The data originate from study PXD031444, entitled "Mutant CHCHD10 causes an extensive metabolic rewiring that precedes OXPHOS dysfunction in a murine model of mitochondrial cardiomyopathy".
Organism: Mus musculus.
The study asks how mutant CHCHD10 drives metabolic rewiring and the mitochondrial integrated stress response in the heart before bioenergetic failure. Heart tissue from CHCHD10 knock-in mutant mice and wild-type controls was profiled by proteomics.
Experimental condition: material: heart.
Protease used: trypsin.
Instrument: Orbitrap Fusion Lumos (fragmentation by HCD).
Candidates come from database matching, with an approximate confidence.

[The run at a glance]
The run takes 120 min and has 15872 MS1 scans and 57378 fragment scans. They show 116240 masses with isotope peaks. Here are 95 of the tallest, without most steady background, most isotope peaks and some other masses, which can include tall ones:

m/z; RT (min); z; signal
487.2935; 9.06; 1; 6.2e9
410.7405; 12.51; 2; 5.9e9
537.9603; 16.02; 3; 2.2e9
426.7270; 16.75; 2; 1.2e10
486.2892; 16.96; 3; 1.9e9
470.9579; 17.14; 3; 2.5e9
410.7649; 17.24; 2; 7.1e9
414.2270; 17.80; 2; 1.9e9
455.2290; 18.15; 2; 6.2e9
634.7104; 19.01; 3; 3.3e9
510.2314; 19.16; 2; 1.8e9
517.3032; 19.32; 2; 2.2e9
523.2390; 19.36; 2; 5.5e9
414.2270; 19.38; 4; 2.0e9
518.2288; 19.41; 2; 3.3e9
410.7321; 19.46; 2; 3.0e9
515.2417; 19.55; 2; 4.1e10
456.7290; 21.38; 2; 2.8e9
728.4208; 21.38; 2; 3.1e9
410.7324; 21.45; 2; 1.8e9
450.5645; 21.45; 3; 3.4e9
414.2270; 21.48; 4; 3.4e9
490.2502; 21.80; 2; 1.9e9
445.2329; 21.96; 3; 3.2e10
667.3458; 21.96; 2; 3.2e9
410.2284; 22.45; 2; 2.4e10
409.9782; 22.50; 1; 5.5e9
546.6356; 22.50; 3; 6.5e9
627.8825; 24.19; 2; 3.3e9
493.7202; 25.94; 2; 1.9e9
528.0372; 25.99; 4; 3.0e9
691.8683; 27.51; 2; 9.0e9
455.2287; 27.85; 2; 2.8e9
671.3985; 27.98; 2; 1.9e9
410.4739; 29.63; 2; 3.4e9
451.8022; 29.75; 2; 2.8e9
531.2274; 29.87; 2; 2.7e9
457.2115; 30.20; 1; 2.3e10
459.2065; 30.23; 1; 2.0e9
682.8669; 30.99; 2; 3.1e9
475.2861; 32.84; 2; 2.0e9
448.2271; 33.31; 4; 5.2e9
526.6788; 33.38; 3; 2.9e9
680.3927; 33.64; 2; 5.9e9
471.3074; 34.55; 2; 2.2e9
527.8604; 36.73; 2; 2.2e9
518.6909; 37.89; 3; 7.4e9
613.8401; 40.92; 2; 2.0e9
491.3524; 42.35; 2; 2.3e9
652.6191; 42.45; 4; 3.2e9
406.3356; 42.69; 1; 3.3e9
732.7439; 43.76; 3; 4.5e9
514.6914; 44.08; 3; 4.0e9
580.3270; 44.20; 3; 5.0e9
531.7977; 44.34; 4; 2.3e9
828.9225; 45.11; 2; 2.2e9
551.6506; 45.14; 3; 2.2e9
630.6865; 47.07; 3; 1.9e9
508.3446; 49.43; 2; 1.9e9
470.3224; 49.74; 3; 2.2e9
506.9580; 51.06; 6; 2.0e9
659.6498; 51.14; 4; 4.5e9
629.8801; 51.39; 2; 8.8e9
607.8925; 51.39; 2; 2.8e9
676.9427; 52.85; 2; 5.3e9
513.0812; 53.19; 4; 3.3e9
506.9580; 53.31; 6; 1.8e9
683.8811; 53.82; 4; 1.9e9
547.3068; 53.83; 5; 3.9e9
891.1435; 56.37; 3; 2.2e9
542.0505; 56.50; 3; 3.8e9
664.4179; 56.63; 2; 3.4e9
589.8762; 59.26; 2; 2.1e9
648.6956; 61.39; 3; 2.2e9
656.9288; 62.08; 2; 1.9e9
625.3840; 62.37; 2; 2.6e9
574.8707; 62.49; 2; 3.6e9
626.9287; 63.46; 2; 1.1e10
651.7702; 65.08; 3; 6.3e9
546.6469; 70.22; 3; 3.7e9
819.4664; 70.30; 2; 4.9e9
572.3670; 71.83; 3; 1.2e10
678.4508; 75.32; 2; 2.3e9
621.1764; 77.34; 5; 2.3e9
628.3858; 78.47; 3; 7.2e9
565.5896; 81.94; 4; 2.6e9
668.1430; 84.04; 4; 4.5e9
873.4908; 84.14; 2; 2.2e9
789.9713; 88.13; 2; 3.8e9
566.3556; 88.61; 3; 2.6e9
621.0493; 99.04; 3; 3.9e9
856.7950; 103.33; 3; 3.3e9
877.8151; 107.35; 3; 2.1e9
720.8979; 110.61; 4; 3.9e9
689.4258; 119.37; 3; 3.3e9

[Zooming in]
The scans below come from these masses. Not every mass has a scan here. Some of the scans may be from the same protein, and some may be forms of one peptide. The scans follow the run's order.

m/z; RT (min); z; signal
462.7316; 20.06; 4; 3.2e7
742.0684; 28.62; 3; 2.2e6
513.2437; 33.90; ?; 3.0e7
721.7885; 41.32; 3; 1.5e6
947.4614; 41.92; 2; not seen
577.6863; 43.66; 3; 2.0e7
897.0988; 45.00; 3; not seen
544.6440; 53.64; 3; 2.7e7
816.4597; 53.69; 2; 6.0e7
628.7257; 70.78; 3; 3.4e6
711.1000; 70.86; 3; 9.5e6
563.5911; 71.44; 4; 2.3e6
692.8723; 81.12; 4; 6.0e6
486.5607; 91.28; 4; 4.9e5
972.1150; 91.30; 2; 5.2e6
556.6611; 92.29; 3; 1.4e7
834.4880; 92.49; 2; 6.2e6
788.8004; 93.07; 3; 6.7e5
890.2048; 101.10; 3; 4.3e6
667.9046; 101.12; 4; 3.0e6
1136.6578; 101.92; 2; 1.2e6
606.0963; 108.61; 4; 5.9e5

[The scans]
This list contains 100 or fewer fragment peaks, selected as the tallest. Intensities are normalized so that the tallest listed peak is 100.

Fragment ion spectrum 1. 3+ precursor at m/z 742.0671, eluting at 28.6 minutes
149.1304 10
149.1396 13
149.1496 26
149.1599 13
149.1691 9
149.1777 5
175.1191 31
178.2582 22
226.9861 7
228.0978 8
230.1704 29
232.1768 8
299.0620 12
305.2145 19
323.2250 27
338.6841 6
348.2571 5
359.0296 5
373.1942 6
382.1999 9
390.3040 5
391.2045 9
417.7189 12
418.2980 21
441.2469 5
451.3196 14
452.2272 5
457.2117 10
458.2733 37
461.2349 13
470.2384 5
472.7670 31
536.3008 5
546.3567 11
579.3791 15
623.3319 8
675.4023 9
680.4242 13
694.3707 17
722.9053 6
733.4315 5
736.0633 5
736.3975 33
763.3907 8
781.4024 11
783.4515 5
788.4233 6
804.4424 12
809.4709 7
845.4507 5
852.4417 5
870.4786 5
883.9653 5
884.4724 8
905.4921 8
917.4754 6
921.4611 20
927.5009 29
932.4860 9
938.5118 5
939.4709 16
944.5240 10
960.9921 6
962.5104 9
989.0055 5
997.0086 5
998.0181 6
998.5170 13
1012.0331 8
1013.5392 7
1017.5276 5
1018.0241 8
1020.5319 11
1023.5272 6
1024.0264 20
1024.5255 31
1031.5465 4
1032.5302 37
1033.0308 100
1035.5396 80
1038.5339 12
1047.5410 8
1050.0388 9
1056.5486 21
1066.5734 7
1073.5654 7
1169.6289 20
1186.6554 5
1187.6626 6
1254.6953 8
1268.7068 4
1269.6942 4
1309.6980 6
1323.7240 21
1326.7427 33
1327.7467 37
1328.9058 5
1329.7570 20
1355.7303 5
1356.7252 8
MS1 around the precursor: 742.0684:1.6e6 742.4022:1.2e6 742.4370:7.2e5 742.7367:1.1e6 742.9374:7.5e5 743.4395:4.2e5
Best match: [+304.2071]-GSSSASASVIEGSSVRPVSR, 99%
From: Unconventional myosin-XVIIIa (Myo18a, A0A4Y5WWJ7)
Peak assignments:
458.2733  y4
736.3975  prec-NH3^3+
472.7670  y9^2+
175.1191  y1
927.5009  y9-NH3
1056.5486  y10-NH3
1169.6289  y11-NH3
921.4611  b8-H2O
305.2145  cleaved tag
694.3707  b5
939.4709  b8
1038.5339  b9
781.4024  b6
1020.5319  b9-H2O
944.5240  y9
932.4860  b17^2+
623.3319  b4
884.4724  b16^2+ iso1
763.3907  b6-H2O
1356.7252  y13-NH3 iso1
1073.5654  y10
1187.6626  y11 iso1
1355.7303  y13-NH3
536.3008  b3
736.0633  prec-H2O^3+
883.9653  b16^2+
441.2469  y4-NH3
870.4786  y8-NH3
1186.6554  y11
783.4515  y7-NH3
852.4417  b7
1268.7068  y12-NH3

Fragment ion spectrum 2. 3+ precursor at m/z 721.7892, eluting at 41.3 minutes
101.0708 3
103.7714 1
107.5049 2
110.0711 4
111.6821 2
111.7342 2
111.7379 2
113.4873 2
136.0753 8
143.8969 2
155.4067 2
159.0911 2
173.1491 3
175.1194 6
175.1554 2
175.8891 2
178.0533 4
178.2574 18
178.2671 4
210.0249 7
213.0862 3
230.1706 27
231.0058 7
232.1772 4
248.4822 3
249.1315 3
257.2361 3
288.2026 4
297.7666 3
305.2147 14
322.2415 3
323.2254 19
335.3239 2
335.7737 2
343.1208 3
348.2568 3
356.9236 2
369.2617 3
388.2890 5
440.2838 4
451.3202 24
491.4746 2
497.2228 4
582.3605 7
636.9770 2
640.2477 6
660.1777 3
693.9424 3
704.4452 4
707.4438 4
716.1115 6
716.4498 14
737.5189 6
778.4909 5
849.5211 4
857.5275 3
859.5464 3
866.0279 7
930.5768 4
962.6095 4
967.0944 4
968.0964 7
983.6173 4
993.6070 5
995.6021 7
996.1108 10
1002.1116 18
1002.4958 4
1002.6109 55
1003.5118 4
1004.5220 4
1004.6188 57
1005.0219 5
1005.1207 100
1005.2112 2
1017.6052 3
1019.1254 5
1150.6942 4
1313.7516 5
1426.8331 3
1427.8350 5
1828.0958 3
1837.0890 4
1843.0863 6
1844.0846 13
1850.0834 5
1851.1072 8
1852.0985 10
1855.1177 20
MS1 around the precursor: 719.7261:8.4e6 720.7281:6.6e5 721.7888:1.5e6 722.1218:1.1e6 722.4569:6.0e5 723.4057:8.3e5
Best match: [+304.2071]-K[+304.2071]IYSTLAGNRK[+304.2071], 90%
From: Electrogenic aspartate/glutamate antiporter SLC25A13, mitochondrial (Slc25a13, Q9QXX4)
Peak assignments:
451.3202  y1
305.2147  cleaved tag
716.4498  prec-NH3^3+ iso1
136.0753  Imm-Y
716.1115  prec-NH3^3+
737.5189  b1
1313.7516  y9
778.4909  y4
962.6095  y6
849.5211  y5
1150.6942  y8
704.4452  y3-NH3
369.2617  b1^2+
1426.8331  y10

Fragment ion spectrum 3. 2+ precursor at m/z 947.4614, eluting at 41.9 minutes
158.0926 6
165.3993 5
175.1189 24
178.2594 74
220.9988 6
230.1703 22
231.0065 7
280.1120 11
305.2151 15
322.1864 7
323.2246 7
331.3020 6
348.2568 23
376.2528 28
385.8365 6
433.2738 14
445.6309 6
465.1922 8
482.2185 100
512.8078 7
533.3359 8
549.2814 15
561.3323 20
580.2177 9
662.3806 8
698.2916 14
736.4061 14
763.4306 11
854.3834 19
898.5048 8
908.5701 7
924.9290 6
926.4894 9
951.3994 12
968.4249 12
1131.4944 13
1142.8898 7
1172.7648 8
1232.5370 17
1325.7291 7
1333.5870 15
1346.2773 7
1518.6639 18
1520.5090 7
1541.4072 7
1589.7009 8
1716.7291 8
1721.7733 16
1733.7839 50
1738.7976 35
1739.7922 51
Best match: [+304.2071]-AGQTTYNGVTDC[+57.0215]FR, 99%
From: Electrogenic aspartate/glutamate antiporter SLC25A13, mitochondrial (Slc25a13, Q9QXX4)
Peak assignments:
482.2185  y3
376.2528  b1
175.1189  y1
348.2568  a1
561.3323  b3
854.3834  y7
1518.6639  y13
1232.5370  y10
1333.5870  y11
305.2151  cleaved tag
433.2738  b2
698.2916  y5
1131.4944  y9
968.4249  y8
951.3994  y8-NH3
763.4306  b5
580.2177  y4-NH3
926.4894  b6
533.3359  a3
465.1922  y3-NH3
662.3806  b4
322.1864  y2
158.0926  y1-NH3

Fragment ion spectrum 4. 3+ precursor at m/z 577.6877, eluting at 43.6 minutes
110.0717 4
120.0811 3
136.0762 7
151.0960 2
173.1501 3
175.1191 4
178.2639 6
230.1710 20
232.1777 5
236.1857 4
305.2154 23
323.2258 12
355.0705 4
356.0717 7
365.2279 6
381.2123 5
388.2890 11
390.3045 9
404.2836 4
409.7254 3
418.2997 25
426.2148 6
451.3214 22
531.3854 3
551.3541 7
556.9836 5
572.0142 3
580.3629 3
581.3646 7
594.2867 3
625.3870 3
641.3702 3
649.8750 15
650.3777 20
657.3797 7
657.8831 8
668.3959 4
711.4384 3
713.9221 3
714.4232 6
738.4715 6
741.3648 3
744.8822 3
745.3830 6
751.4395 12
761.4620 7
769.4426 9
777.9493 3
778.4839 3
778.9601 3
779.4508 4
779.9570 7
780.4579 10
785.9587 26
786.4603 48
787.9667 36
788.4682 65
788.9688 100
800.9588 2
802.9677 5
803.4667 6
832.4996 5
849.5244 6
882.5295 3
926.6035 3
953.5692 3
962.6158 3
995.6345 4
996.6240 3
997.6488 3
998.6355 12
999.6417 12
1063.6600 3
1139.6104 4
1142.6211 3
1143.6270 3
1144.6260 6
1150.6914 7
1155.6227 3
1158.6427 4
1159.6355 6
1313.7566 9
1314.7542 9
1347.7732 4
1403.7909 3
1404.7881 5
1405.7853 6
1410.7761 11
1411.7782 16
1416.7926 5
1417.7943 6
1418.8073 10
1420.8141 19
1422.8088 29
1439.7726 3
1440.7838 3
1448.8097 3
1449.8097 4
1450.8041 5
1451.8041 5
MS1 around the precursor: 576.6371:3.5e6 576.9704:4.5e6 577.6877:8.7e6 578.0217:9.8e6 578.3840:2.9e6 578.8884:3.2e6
Against scan 2, this peptide measures about 432.30 Da lighter. Shared peaks include scan 2's y1, y4, y5, y6, y8 and y9.
Best match: [+304.2071]-IYSTLAGNRK[+304.2071], 99%
From: Electrogenic aspartate/glutamate antiporter SLC25A13, mitochondrial (Slc25a13, Q9QXX4)
Peak assignments:
418.2997  b1
305.2154  cleaved tag
451.3214  y1
751.4395  b4-H2O
1314.7542  y9 iso1
769.4426  b4
390.3045  a1
1313.7566  y9
657.8831  y9^2+ iso1
657.3797  y9^2+
136.0762  Imm-Y
581.3646  b2
761.4620  y4-NH3
1150.6914  y8
849.5244  y5
832.4996  y5-NH3
668.3959  b3
953.5692  b6
778.4839  y4
572.0142  prec-NH3^3+
962.6158  y6
882.5295  b5
1063.6600  y7

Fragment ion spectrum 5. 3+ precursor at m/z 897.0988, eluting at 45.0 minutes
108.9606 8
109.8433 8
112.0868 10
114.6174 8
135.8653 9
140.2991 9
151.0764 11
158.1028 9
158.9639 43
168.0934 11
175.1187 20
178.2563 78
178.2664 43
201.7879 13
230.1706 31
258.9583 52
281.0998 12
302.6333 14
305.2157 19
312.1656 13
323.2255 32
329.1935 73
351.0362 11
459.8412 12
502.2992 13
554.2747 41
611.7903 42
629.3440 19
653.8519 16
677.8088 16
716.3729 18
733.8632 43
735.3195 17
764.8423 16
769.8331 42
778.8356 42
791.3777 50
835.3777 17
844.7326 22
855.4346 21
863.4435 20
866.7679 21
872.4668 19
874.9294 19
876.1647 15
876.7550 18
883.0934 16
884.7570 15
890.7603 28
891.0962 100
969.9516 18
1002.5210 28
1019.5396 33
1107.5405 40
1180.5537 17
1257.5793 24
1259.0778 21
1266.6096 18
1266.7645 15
Best match: [+304.2071]-RC[+57.0215]EELDDC[+57.0215]SSIFSGVGSRPGR at M+1, 99%
From: Unconventional myosin-XVIIIa (Myo18a, A0A4Y5WWJ7)
Peak assignments:
891.0962  prec-NH3^3+
329.1935  y3
791.3777  y15^2+
733.8632  y14^2+
611.7903  b7^2+
769.8331  b10-H2O^2+
778.8356  b10^2+
554.2747  b6^2+
1107.5405  b6
1019.5396  y10
1002.5210  y10-NH3
890.7603  prec-H2O^3+
1257.5793  b20^2+
855.4346  y9-NH3
175.1187  y1
872.4668  y9
629.3440  y6
305.2157  cleaved tag
969.9516  y18^2+
1180.5537  b18^2+
735.3195  b9^2+
835.3777  b11^2+
653.8519  y13^2+
312.1656  y3-NH3
112.0868  Imm-R-NH3

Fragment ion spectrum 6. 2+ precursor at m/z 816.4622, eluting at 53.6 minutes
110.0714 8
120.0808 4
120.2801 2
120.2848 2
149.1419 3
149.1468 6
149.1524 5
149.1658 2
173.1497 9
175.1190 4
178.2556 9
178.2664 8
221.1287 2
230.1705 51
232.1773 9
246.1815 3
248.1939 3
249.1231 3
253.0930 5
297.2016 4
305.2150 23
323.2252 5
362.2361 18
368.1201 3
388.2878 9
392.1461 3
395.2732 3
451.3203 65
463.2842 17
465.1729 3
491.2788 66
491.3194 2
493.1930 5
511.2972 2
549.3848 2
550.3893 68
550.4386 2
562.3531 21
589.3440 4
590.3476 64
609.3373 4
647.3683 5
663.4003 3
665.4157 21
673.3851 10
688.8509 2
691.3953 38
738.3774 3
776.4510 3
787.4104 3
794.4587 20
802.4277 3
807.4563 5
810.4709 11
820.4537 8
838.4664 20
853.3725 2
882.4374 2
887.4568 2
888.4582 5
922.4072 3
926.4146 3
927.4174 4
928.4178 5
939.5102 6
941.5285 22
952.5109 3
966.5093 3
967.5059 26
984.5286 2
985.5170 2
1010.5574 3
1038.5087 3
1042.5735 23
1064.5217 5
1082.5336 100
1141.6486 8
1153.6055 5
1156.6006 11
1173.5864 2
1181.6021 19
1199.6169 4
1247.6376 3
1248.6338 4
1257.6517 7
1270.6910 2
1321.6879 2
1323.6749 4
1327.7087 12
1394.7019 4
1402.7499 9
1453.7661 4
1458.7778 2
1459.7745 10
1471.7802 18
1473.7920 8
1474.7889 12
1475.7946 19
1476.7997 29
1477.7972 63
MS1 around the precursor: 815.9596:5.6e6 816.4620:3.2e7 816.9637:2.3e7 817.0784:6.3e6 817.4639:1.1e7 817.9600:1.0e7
Best match: [+304.2071]-GEVTFEDVK[+304.2071], 99%
From: Electrogenic aspartate/glutamate antiporter SLC25A13, mitochondrial (Slc25a13, Q9QXX4)
Peak assignments:
1082.5336  b7
550.3893  y2
491.2788  b2
451.3203  y1
590.3476  b3
691.3953  b4
967.5059  b6
305.2150  cleaved tag
1042.5735  y6
941.5285  y5
665.4157  y3
562.3531  a3
794.4587  y4
838.4664  b5
1181.6021  b8
362.2361  b1
463.2842  a2
810.4709  a5
673.3851  b4-H2O
820.4537  b5-H2O
1141.6486  y7
939.5102  a6
1064.5217  b7-H2O
807.4563  prec-H2O^2+
1153.6055  a8
493.1930  internal-TFED
120.0808  Imm-F
663.4003  a4
249.1231  internal-TF
776.4510  y4-H2O
392.1461  internal-FED
221.1287  internal-TF-CO
1270.6910  y8

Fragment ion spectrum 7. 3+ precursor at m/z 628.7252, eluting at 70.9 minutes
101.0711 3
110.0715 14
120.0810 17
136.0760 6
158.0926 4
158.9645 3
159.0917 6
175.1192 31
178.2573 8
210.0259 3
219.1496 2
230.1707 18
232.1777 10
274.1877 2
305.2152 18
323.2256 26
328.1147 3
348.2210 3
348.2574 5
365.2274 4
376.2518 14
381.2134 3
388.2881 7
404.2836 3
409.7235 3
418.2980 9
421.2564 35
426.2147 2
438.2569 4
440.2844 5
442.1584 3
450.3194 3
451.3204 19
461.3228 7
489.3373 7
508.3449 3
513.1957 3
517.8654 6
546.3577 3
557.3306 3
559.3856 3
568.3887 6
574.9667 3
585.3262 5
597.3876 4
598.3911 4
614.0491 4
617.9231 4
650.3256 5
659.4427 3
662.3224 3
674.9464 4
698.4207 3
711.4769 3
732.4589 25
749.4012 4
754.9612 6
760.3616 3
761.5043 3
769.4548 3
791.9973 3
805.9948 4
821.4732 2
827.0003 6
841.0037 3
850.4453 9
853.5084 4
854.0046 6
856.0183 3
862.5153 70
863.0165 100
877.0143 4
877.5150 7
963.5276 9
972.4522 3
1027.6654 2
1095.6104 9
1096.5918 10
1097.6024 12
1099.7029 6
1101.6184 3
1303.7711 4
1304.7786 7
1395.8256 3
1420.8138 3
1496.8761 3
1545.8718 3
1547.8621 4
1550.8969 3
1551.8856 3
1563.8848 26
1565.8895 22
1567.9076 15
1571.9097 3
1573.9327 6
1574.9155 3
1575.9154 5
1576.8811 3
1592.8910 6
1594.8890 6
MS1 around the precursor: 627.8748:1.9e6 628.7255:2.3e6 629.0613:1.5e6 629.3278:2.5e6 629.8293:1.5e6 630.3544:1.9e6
Best match: [+304.2071]-AIK[+304.2071]LTVNDFVR, 99%
From: Electrogenic aspartate/glutamate antiporter SLC25A13, mitochondrial (Slc25a13, Q9QXX4) (or a close relative)
Peak assignments:
421.2564  y3
175.1192  y1
732.4589  b8^2+
305.2152  cleaved tag
120.0810  Imm-F
376.2518  b1
963.5276  y8
850.4453  y7
461.3228  b3^2+
489.3373  b2
754.9612  y10^2+
568.3887  b5^2+
517.8654  b4^2+
650.3256  y5
348.2574  a1
158.0926  y1-NH3
805.9948  b9^2+
617.9231  b6^2+
749.4012  y6
674.9464  b7^2+
698.4207  y9^2+
559.3856  b5-H2O^2+
1395.8256  y9
274.1877  y2

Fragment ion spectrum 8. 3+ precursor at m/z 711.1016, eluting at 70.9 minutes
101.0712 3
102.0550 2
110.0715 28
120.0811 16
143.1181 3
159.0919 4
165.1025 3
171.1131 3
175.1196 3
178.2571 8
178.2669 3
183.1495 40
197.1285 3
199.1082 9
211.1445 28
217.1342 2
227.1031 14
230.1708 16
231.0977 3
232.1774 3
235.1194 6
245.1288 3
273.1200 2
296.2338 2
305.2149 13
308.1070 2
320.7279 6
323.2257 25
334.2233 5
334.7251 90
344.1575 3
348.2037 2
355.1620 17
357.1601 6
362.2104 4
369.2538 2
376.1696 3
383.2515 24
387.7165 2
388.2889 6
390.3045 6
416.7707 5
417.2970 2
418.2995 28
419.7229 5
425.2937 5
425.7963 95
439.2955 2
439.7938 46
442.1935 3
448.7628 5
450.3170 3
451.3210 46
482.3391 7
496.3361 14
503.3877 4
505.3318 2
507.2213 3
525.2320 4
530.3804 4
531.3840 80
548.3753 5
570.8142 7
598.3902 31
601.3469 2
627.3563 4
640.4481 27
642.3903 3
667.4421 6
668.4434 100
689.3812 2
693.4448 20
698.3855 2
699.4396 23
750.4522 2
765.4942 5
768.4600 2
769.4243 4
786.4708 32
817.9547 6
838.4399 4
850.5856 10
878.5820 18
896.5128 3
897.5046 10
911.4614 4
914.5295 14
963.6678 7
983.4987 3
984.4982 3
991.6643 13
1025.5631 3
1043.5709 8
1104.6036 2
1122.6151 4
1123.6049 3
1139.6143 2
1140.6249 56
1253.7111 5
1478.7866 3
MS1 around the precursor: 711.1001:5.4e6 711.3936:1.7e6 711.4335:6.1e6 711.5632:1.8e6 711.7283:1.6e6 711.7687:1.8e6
Best match: [+304.2071]-LLHPIIPEQSTFK[+304.2071], 99%
From: Protein SGT1 homolog (Sugt1, Q9CX34)
Peak assignments:
668.4434  b3
334.7251  b3^2+
531.3840  b2
1140.6249  y7
439.7938  b5^2+
451.3210  y1
183.1495  internal-PI-CO
786.4708  y4
598.3902  y2
110.0715  Imm-H
418.2995  b1
211.1445  internal-PI
640.4481  a3
383.2515  b4^2+
699.4396  y3
878.5820  b5
355.1620  internal-PEQ
120.0811  Imm-F
496.3361  b6^2+
914.5295  y5
227.1031  internal-PE
305.2149  cleaved tag
991.6643  b6
897.5046  y5-NH3
850.5856  a5
199.1082  internal-PE-CO
1043.5709  y6
570.8142  y7^2+
963.6678  a6
390.3045  a1
235.1194  internal-HP
765.4942  b4
448.7628  y5-H2O^2+
1253.7111  y8
503.3877  a2
1122.6151  y7-H2O
627.3563  y8^2+
101.0712  Imm-Q
442.1935  internal-PEQS
1123.6049  y7-NH3
1025.5631  y6-H2O
896.5128  y5-H2O
102.0550  Imm-E
348.2037  internal-LHP
768.4600  y4-H2O

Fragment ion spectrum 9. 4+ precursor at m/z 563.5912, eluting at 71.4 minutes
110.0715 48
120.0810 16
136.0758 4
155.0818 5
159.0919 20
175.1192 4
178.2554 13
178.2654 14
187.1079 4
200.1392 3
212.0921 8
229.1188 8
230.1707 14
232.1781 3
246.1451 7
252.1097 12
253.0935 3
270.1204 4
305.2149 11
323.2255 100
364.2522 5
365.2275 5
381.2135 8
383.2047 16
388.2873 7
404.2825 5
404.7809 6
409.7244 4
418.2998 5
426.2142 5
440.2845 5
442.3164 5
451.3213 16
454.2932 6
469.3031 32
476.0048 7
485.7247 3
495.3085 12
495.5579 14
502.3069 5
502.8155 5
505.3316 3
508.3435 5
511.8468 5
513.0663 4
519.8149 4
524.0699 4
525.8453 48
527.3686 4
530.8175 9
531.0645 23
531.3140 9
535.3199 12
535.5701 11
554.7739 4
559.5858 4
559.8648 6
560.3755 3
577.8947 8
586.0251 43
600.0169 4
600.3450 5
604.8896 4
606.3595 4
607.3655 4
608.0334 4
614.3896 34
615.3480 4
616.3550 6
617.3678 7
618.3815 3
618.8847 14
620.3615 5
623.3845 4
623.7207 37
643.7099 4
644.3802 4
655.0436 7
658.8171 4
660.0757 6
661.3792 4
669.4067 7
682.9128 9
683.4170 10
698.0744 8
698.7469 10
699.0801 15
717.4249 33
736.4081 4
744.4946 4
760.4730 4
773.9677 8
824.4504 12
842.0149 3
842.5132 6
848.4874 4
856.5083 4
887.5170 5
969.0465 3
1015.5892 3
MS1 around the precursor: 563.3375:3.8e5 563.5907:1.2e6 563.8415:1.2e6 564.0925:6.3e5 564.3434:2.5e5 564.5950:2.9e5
Best match: [+304.2071]-LSDFGLC[+57.0215]TGLK[+304.2071]K[+304.2071], 90%
From: Serine/threonine-protein kinase 38 (Stk38, Q91VJ4) (or a close relative)
Peak assignments:
451.3213  y1
120.0810  Imm-F
824.4504  b5
305.2149  cleaved tag
577.8947  y5^2+
418.2998  b1
442.3164  y2^2+
620.3615  b3
527.3686  y4^2+
505.3316  b2

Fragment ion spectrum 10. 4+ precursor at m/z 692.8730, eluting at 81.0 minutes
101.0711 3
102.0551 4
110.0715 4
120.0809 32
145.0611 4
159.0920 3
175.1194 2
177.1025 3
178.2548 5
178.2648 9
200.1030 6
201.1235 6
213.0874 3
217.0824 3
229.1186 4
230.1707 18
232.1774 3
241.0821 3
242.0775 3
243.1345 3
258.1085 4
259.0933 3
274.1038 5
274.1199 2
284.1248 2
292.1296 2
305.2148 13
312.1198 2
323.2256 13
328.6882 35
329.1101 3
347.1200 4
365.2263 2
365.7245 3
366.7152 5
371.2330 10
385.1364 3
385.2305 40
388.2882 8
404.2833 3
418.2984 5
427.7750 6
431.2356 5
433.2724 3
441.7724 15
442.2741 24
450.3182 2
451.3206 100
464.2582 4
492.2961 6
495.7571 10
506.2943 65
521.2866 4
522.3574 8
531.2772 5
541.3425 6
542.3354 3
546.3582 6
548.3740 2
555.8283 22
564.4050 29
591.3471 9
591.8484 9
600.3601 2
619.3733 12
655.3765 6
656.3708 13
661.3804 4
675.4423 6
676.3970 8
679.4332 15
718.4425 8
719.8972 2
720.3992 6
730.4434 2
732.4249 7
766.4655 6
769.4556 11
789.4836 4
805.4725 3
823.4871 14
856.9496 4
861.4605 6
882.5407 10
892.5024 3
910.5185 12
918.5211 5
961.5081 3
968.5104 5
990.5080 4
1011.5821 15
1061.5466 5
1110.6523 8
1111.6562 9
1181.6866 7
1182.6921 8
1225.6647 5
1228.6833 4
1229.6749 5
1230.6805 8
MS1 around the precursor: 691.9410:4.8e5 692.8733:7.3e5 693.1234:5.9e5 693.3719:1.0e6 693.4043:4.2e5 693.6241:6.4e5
Best match: [+304.2071]-HVDLLEVAQETDGFSGSDLK[+304.2071], 99%
From: Outer mitochondrial transmembrane helix translocase (Atad1, Q9D5T0)
Peak assignments:
451.3206  y1
506.2943  b6^2+
385.2305  b4^2+
328.6882  b3^2+
120.0809  Imm-F
564.4050  y2
442.2741  b1
555.8283  b7^2+
441.7724  b5^2+
1011.5821  b6
679.4332  y3
823.4871  y5
305.2148  cleaved tag
656.3708  b3
910.5185  y6
769.4556  b4
882.5407  b5
1111.6562  b7 iso1
591.8484  b8^2+ iso1
591.3471  b8^2+
1110.6523  b7
1182.6921  b8 iso1
1181.6866  b8
541.3425  b2
766.4655  y4
655.3765  b9^2+
200.1030  internal-AQ
201.1235  internal-DL-CO
274.1038  internal-TDG
145.0611  internal-SG
258.1085  internal-QE
347.1200  internal-SGSD
110.0715  Imm-H
229.1186  internal-DL
102.0551  Imm-E
892.5024  y6-H2O
243.1345  internal-LE
101.0711  Imm-Q
217.0824  internal-TD
805.4725  y5-H2O
719.8972  b10^2+
274.1199  internal-GFS-H2O
292.1296  internal-GFS

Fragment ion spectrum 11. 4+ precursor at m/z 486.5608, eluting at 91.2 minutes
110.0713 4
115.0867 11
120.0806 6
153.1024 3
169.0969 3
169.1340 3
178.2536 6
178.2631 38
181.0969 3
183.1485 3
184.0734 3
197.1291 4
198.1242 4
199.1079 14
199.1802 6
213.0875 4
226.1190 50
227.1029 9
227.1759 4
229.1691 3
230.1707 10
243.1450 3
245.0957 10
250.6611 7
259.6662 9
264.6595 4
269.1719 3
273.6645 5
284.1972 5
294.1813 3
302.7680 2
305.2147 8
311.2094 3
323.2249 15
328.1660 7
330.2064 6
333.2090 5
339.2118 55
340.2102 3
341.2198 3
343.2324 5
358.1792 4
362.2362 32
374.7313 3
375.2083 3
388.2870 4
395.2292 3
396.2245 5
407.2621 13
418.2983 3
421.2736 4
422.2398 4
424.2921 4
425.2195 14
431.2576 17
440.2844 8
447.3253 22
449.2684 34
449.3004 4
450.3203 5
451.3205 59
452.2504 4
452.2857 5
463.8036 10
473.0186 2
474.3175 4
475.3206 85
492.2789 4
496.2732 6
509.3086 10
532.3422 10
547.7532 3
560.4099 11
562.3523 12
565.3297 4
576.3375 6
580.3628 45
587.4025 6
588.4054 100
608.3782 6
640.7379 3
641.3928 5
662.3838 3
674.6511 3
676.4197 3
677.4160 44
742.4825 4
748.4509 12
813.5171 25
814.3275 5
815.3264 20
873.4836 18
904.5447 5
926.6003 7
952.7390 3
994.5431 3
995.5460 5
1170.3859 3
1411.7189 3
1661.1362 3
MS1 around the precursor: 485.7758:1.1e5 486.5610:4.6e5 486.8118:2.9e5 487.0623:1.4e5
Best match: [+304.2071]-GLIPQLIGVAPEK[+304.2071], 50% / [+304.2071]-GLLPQLLGVAPEK[+304.2071], 50%
The sequence fits with Ile and with Leu.
From: Electrogenic aspartate/glutamate antiporter SLC25A13, mitochondrial (Slc25a13, Q9QXX4) (or a close relative)
Peak assignments (top candidate):
588.4054  b3
475.3206  b2
451.3205  y1
339.2118  y3^2+
226.1190  internal-PQ
580.3628  y2
677.4160  y3
362.2362  b1
813.5171  b5
447.3253  a2
199.1079  internal-PE-CO
562.3523  y2-H2O
748.4509  y4
560.4099  a3
509.3086  internal-PQLIG
227.1029  internal-PE
305.2147  cleaved tag
926.6003  b6
199.1802  internal-LI-CO
608.3782  internal-PQLIGV
330.2064  y3-H2O^2+
452.2857  internal-LIPQ
904.5447  y6
284.1972  internal-LIG
198.1242  internal-PQ-CO
227.1759  internal-LI
341.2198  internal-IGVA
374.7313  y4^2+
169.0969  internal-AP

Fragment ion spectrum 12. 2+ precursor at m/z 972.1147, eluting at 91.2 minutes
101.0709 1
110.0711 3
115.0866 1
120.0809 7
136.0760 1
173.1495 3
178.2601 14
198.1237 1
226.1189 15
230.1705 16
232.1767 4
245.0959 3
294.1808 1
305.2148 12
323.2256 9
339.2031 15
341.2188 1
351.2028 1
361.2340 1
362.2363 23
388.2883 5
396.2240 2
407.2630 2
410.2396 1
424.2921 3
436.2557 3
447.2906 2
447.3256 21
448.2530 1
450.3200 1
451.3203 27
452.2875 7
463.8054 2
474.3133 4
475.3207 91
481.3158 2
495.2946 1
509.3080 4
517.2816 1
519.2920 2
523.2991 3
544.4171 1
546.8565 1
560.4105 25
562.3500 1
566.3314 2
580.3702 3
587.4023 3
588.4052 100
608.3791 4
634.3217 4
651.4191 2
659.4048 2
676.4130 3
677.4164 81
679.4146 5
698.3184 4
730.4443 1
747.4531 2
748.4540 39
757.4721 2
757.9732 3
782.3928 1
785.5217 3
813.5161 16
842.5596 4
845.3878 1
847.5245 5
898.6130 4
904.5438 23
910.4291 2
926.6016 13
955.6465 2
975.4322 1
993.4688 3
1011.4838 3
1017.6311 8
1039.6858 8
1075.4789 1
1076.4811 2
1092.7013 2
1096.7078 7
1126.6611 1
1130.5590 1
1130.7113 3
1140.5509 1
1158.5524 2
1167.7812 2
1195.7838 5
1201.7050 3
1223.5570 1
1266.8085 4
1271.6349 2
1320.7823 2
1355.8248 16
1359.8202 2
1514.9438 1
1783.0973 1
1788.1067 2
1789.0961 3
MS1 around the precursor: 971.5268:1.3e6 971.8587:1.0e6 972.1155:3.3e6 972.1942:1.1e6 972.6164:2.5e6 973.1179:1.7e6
Best match: [+304.2071]-GLIPQLIGVAPEK[+304.2071], 50% / [+304.2071]-GLLPQLLGVAPEK[+304.2071], 50%
The sequence fits with Ile and with Leu.
From: Electrogenic aspartate/glutamate antiporter SLC25A13, mitochondrial (Slc25a13, Q9QXX4) (or a close relative)
Peak assignments (top candidate):
588.4052  b3
475.3207  b2
677.4164  y3
748.4540  y4
451.3203  y1
560.4105  a3
904.5438  y6
362.2363  b1
447.3256  a2
1355.8248  y10
813.5161  b5
339.2031  internal-IPQ
226.1189  internal-PQ
926.6016  b6
305.2148  cleaved tag
1017.6311  y7
1039.6858  b7
1096.7078  b8
452.2875  internal-LIPQ
1195.7838  b9
847.5245  y5
1266.8085  b10
608.3791  internal-PQLIGV
509.3080  internal-PQLIG
1130.7113  y8
785.5217  a5
659.4048  y3-H2O
1167.7812  a9
198.1237  internal-PQ-CO
730.4443  y4-H2O
341.2188  internal-IGVA
562.3500  y2-H2O
101.0709  Imm-Q

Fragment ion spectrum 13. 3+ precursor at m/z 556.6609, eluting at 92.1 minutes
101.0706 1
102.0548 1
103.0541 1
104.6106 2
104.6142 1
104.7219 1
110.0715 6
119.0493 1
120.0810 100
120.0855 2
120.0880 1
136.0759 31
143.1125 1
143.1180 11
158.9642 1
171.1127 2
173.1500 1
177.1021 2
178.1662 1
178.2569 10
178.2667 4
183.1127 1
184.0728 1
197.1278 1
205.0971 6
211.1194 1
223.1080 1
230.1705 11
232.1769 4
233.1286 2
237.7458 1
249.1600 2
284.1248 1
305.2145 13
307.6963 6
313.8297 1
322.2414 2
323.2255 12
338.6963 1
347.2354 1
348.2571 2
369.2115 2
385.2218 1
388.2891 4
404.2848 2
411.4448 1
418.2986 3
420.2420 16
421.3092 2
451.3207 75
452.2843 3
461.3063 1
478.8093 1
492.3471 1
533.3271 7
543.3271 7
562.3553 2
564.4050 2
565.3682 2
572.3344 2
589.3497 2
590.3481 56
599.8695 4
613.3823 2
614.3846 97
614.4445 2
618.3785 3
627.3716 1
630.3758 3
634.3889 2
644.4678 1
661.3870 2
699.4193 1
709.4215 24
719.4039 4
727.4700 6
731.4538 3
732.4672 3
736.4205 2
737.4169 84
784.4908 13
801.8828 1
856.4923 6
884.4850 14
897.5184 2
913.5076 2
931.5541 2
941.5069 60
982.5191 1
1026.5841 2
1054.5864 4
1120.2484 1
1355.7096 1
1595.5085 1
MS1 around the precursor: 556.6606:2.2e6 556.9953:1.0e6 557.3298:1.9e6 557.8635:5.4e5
Best match: [+304.2071]-DLGFFGIYK[+304.2071], 99%
From: Electrogenic aspartate/glutamate antiporter SLC25A13, mitochondrial (Slc25a13, Q9QXX4)
Peak assignments:
120.0810  Imm-F
614.3846  y2
737.4169  b4
451.3207  y1
941.5069  b6
590.3481  b3
136.0759  Imm-Y
709.4215  a4
420.2420  b1
884.4850  b5
784.4908  y4
305.2145  cleaved tag
143.1180  internal-LG-CO
533.3271  b2
856.4923  a5
307.6963  y2^2+
727.4700  y3
205.0971  internal-GF
1054.5864  b7
719.4039  b4-H2O
171.1127  internal-LG
177.1021  internal-GF-CO
913.5076  a6
931.5541  y5
572.3344  b3-H2O
562.3553  a3

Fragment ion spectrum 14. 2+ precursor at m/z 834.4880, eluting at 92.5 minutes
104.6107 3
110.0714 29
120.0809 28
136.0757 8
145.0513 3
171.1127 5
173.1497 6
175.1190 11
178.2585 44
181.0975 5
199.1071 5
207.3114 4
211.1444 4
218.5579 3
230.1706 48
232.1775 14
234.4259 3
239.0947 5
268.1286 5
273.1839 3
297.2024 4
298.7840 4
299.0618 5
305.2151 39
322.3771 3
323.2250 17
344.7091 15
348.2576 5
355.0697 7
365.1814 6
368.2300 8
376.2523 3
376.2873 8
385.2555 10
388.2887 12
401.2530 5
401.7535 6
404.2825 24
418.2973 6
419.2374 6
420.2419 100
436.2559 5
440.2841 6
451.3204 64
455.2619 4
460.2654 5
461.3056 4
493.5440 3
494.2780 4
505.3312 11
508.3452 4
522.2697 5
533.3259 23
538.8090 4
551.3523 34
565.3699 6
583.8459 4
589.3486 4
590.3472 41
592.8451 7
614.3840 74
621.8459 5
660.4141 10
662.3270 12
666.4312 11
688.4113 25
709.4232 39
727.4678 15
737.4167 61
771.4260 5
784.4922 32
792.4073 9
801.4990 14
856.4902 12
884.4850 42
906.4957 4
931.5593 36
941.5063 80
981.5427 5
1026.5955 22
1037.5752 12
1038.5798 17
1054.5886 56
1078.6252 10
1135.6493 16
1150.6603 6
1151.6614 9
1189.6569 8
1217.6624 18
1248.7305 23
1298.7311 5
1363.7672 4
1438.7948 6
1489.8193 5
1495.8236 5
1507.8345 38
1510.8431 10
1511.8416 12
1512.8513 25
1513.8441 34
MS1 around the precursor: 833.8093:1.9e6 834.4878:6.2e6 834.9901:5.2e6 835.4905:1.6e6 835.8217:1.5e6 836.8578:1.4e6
Same neutral mass as scan 13, at another charge and at about the same time. Shared peaks include that scan's b5, b6, b7, y1, y2, y3, y4 and y5.
Best match: [+304.2071]-DLGFFGIYK[+304.2071], 99%
From: Electrogenic aspartate/glutamate antiporter SLC25A13, mitochondrial (Slc25a13, Q9QXX4)
Peak assignments:
420.2419  b1
941.5063  b6
614.3840  y2
451.3204  y1
737.4167  b4
1054.5886  b7
884.4850  b5
590.3472  b3
305.2151  cleaved tag
709.4232  a4
931.5593  y5
784.4922  y4
120.0809  Imm-F
533.3259  b2
1248.7305  y8
1026.5955  a7
1217.6624  b8
1135.6493  y7
727.4678  y3
856.4902  a5
505.3312  a2
1078.6252  y6
1189.6569  a8
136.0757  Imm-Y
171.1127  internal-LG
Probable second peptide in the scan: [+304.2071]-VFHLPTTTFIGGQEPALPLR (3+), giving y1 175.1190, y3 385.2555, b2 551.3523, y6 666.4312, b3 688.4113, b4 801.4990, y10 1037.5752, y11 1150.6603

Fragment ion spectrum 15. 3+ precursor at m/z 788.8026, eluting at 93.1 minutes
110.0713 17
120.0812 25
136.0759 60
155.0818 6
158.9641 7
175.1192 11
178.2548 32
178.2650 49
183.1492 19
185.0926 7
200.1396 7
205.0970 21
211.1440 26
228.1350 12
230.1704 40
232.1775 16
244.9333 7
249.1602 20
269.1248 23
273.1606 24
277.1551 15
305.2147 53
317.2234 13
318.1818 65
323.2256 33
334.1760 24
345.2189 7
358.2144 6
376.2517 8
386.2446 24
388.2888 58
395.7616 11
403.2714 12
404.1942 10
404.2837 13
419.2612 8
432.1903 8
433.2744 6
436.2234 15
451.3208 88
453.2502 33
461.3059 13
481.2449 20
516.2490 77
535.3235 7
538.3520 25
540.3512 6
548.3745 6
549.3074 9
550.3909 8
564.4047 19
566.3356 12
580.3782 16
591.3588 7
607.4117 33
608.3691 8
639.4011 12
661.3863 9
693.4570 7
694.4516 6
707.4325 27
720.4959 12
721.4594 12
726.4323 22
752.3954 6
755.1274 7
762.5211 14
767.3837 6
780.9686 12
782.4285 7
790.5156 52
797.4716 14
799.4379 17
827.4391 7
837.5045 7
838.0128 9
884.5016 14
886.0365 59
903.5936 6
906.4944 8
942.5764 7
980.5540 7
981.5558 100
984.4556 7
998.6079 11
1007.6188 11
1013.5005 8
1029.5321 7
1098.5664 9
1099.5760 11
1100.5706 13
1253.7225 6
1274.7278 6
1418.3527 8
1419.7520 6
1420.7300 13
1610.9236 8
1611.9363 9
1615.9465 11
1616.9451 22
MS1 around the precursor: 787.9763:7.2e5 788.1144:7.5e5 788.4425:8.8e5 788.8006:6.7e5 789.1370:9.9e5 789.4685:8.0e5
Best match: FGLYLPLFK[+304.2071]PSASTSK[+304.2071], 99%
From: Electrogenic aspartate/glutamate antiporter SLC25A13, mitochondrial (Slc25a13, Q9QXX4)
Peak assignments:
981.5558  y7
451.3208  y1
318.1818  b3
136.0759  Imm-Y
886.0365  y11^2+
305.2147  cleaved tag
790.5156  internal-PLFK[+304.2071]
453.2502  a4
707.4325  y8^2+
538.3520  y2
120.0812  Imm-F
334.1760  internal-GLY
726.4323  y4
205.0970  b2
481.2449  b4
884.5016  y6
797.4716  y5
780.9686  y9^2+
639.4011  y3
838.0128  y10^2+ iso1
942.5764  y12^2+
837.5045  y10^2+
358.2144  internal-PLF

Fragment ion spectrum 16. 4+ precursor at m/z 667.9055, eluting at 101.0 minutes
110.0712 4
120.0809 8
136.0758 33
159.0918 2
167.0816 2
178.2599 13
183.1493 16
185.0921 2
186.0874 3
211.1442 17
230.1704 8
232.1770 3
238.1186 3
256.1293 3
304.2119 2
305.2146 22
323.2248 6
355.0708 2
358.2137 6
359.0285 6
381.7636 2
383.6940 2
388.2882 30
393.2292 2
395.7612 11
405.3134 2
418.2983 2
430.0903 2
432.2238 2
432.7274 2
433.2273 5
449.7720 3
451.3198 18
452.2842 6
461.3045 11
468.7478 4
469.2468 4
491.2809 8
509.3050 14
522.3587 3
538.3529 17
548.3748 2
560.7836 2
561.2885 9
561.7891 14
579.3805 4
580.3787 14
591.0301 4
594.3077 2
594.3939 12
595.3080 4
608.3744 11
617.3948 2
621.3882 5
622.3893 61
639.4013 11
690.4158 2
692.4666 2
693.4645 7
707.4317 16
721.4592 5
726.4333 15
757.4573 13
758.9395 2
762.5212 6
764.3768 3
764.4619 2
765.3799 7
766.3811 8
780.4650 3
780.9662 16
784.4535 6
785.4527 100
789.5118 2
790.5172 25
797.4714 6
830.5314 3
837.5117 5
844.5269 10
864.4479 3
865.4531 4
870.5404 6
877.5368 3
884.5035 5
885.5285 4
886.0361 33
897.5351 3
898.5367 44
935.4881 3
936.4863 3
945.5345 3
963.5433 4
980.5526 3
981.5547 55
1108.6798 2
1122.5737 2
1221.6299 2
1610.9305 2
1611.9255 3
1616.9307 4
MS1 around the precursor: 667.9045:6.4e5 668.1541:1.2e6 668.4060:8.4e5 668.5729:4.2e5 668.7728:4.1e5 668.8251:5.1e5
Relative to scan 15, the neutral mass is about 304.21 Da heavier. Shared peaks include scan 15's y4, y5, y6, y7, y8^2+, y9^2+, y10^2+ and y11^2+. Moved by the same mass: that scan's b2 to 509.3050, b3 to 622.3893, b4 to 785.4527.
Best match: [+304.2071]-FGLYLPLFK[+304.2071]PSASTSK[+304.2071], 99%
From: Electrogenic aspartate/glutamate antiporter SLC25A13, mitochondrial (Slc25a13, Q9QXX4)
Peak assignments:
785.4527  b4
622.3893  b3
981.5547  y7
898.5367  b5
886.0361  y11^2+
136.0758  Imm-Y
790.5172  internal-PLFK[+304.2071]
305.2146  cleaved tag
451.3198  y1
538.3529  y2
211.1442  internal-LP
780.9662  y9^2+
707.4317  y8^2+
183.1493  internal-LP-CO
726.4333  y4
580.3787  internal-FK[+304.2071]
509.3050  b2
757.4573  a4
594.3939  a3
639.4013  y3
844.5269  b9^2+
491.2809  y7^2+
120.0809  Imm-F
693.4645  internal-LFK[+304.2071]
452.2842  b1
797.4714  y5
358.2137  internal-PLF
870.5404  a5
884.5035  y6
837.5117  y10^2+
621.3882  y3-H2O
591.0301  y11^3+
963.5433  y7-H2O
238.1186  internal-PSA-H2O
256.1293  internal-PSA
617.3948  internal-K[+304.2071]PS
167.0816  internal-PS-H2O
1108.6798  b7
185.0921  internal-PS
764.4619  internal-FK[+304.2071]PS

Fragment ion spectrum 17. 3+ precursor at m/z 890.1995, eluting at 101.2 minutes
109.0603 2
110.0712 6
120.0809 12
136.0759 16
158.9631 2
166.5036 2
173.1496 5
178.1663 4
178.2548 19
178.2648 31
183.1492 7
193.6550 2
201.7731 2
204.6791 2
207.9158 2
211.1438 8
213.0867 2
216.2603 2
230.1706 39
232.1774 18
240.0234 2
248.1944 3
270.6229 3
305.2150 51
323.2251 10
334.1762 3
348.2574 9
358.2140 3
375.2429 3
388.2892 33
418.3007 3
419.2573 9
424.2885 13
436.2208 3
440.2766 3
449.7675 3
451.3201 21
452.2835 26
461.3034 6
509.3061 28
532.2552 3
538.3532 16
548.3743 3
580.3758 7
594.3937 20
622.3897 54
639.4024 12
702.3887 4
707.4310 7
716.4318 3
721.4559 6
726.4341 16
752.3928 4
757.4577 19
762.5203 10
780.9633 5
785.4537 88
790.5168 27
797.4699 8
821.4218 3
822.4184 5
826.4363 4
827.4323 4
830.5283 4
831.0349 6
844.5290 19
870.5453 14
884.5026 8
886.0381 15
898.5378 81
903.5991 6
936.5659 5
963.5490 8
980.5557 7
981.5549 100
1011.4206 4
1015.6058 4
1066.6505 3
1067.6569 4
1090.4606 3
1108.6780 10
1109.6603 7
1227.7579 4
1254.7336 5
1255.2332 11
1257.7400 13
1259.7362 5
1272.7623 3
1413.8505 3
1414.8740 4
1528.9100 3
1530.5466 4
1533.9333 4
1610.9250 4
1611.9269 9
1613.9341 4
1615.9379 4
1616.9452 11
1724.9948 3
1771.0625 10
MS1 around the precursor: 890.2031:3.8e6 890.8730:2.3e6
Same neutral mass as scan 16, at another charge and at about the same time. Recurring here: that scan's y3, y4, y5, y6, y7, y8^2+, y9^2+ and y11^2+.
Best match: [+304.2071]-FGLYLPLFK[+304.2071]PSASTSK[+304.2071], 99%
From: Electrogenic aspartate/glutamate antiporter SLC25A13, mitochondrial (Slc25a13, Q9QXX4)
Peak assignments:
981.5549  y7
785.4537  b4
898.5378  b5
622.3897  b3
305.2150  cleaved tag
509.3061  b2
790.5168  internal-PLFK[+304.2071]
452.2835  b1
451.3201  y1
594.3937  a3
844.5290  b9^2+
757.4577  a4
136.0759  Imm-Y
726.4341  y4
538.3532  y2
886.0381  y11^2+
870.5453  a5
424.2885  a1
639.4024  y3
120.0809  Imm-F
1108.6780  b7
1771.0625  y11
884.5026  y6
797.4699  y5
963.5490  y7-H2O
211.1438  internal-LP
707.4310  y8^2+
183.1492  internal-LP-CO
580.3758  internal-FK[+304.2071]
780.9633  y9^2+
936.5659  b11^2+
1015.6058  b13^2+
1413.8505  y8
334.1762  internal-GLY
358.2140  internal-PLF

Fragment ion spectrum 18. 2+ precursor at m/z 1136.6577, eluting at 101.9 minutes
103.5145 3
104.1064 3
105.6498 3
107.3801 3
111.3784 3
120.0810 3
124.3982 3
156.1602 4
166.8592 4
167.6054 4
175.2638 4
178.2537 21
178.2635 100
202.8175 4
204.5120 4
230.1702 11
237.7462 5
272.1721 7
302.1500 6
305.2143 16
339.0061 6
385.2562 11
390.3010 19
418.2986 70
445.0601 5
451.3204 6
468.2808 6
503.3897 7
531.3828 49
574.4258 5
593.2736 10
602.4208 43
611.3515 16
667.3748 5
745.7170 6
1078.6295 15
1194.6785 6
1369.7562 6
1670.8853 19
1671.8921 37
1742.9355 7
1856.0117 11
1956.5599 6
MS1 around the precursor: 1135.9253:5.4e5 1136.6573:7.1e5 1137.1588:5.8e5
Best match: [+304.2071]-LLAPGFYQPSLAVPELPR, 90%
From: Mitochondrial coenzyme A diphosphatase NUDT8 (Nudt8, Q9CR24)
Peak assignments:
418.2986  b1
531.3828  b2
602.4208  b3
1671.8921  y15 iso1
390.3010  a1
1670.8853  y15
611.3515  y5
305.2143  cleaved tag
1078.6295  y10
385.2562  y3
593.2736  internal-PGFYQ
272.1721  y2
503.3897  a2
1369.7562  y12
1194.6785  b8
302.1500  internal-PGF
468.2808  internal-PSLAV
574.4258  a3
120.0810  Imm-F

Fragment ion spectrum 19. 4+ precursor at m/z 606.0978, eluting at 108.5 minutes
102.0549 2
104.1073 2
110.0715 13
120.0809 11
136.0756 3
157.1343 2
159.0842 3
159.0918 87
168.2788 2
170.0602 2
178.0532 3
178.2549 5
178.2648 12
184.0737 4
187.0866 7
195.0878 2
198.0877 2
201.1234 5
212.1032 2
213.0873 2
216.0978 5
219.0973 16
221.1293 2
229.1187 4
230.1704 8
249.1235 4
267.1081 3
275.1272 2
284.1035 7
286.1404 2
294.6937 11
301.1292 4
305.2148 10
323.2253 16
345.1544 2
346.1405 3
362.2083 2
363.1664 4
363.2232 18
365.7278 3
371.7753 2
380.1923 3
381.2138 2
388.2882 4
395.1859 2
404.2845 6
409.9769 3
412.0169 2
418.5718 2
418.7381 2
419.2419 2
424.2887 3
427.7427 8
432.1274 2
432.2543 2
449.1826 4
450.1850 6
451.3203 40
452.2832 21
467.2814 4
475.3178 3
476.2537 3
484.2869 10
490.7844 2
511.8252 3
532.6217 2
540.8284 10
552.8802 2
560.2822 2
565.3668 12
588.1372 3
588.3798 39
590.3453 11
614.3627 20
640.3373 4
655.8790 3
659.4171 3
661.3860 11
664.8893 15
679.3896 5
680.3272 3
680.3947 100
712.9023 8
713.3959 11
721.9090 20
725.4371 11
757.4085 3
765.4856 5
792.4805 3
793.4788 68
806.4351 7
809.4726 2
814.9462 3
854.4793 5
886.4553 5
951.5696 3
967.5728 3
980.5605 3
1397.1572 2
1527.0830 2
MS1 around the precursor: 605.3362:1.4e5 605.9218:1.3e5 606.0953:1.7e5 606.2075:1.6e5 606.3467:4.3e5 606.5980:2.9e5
Best match: [+304.2071]-FLDLWNTFLLEHHK[+304.2071], 99%
From: DCN1-like protein 2 (Dcun1d2, Q8BZJ7)
Peak assignments:
680.3947  b3
159.0918  Imm-W
793.4788  b4
451.3203  y1
588.3798  y2
452.2832  b1
614.3627  y7^2+
721.9090  y9^2+
363.2232  y3^2+
664.8893  y8^2+
110.0715  Imm-H
565.3668  b2
120.0809  Imm-F
294.6937  y2^2+
713.3959  y9-NH3^2+
725.4371  y3
305.2148  cleaved tag
484.2869  y5^2+
540.8284  y6^2+
427.7427  y4^2+
712.9023  y9-H2O^2+
806.4351  y10-NH3^2+
854.4793  y4
201.1234  internal-LD-CO
765.4856  a4
216.0978  internal-NT
229.1187  internal-LD
301.1292  internal-WN
249.1235  internal-TF
363.1664  internal-NTF
476.2537  internal-NTFL
967.5728  y5
655.8790  y8-H2O^2+
380.1923  internal-LEH
814.9462  y10^2+
267.1081  internal-EH
424.2887  a1
198.0877  internal-NT-H2O
419.2419  y4-H2O^2+ iso1
362.2083  internal-TFL
418.7381  y4-H2O^2+
275.1272  internal-HH
221.1293  internal-TF-CO
345.1544  internal-NTF-H2O
102.0549  Imm-E

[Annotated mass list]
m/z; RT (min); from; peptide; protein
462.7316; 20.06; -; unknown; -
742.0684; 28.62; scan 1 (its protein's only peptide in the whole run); [+304.2071]-GSSSASASVIEGSSVRPVSR; Myo18a (rests on one peptide)
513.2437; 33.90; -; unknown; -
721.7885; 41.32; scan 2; [+304.2071]-K[+304.2071]IYSTLAGNRK[+304.2071]; Slc25a13
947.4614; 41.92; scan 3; [+304.2071]-AGQTTYNGVTDC[+57.0215]FR; Slc25a13
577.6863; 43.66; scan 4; [+304.2071]-IYSTLAGNRK[+304.2071]; Slc25a13
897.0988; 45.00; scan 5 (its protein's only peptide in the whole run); [+304.2071]-RC[+57.0215]EELDDC[+57.0215]SSIFSGVGSRPGR at M+1; Myo18a (rests on one peptide)
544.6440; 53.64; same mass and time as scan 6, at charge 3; [+304.2071]-GEVTFEDVK[+304.2071]; Slc25a13
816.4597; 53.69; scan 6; [+304.2071]-GEVTFEDVK[+304.2071]; Slc25a13
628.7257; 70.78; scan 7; [+304.2071]-AIK[+304.2071]LTVNDFVR; Slc25a13 (or a close relative)
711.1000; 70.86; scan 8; [+304.2071]-LLHPIIPEQSTFK[+304.2071]; Sugt1
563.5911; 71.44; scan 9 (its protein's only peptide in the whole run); [+304.2071]-LSDFGLC[+57.0215]TGLK[+304.2071]K[+304.2071]; Stk38 (or a close relative) (rests on one peptide)
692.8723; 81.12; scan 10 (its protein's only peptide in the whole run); [+304.2071]-HVDLLEVAQETDGFSGSDLK[+304.2071]; Atad1 (rests on one peptide)
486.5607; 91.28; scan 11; [+304.2071]-GLIPQLIGVAPEK[+304.2071] (I or L uncertain); Slc25a13 (or a close relative)
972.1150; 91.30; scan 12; [+304.2071]-GLIPQLIGVAPEK[+304.2071] (I or L uncertain); Slc25a13 (or a close relative)
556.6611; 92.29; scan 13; [+304.2071]-DLGFFGIYK[+304.2071]; Slc25a13
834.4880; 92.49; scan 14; [+304.2071]-DLGFFGIYK[+304.2071]; Slc25a13
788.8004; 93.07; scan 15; FGLYLPLFK[+304.2071]PSASTSK[+304.2071]; Slc25a13
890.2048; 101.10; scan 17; [+304.2071]-FGLYLPLFK[+304.2071]PSASTSK[+304.2071]; Slc25a13
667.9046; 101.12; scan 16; [+304.2071]-FGLYLPLFK[+304.2071]PSASTSK[+304.2071]; Slc25a13
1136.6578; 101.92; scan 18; [+304.2071]-LLAPGFYQPSLAVPELPR; Nudt8
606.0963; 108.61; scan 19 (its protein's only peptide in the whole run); [+304.2071]-FLDLWNTFLLEHHK[+304.2071]; Dcun1d2 (rests on one peptide)

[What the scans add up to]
- Scans 1 and 5: 2 peptides of Unconventional myosin-XVIIIa (Myo18a, A0A4Y5WWJ7). These scans cover residues 2052-2072 and 2197-2216 of its 2409 residues.
- Scans 2, 3, 4, 6, 7, 11, 12, 13, 14, 15, 16 and 17: 8 peptides of Electrogenic aspartate/glutamate antiporter SLC25A13, mitochondrial (Slc25a13, Q9QXX4). These scans cover residues 105-113, 235-245, 394-417, 477-485, 555-568 and 655-670 of its 676 residues. 2 of the peptides could also come from a close relative.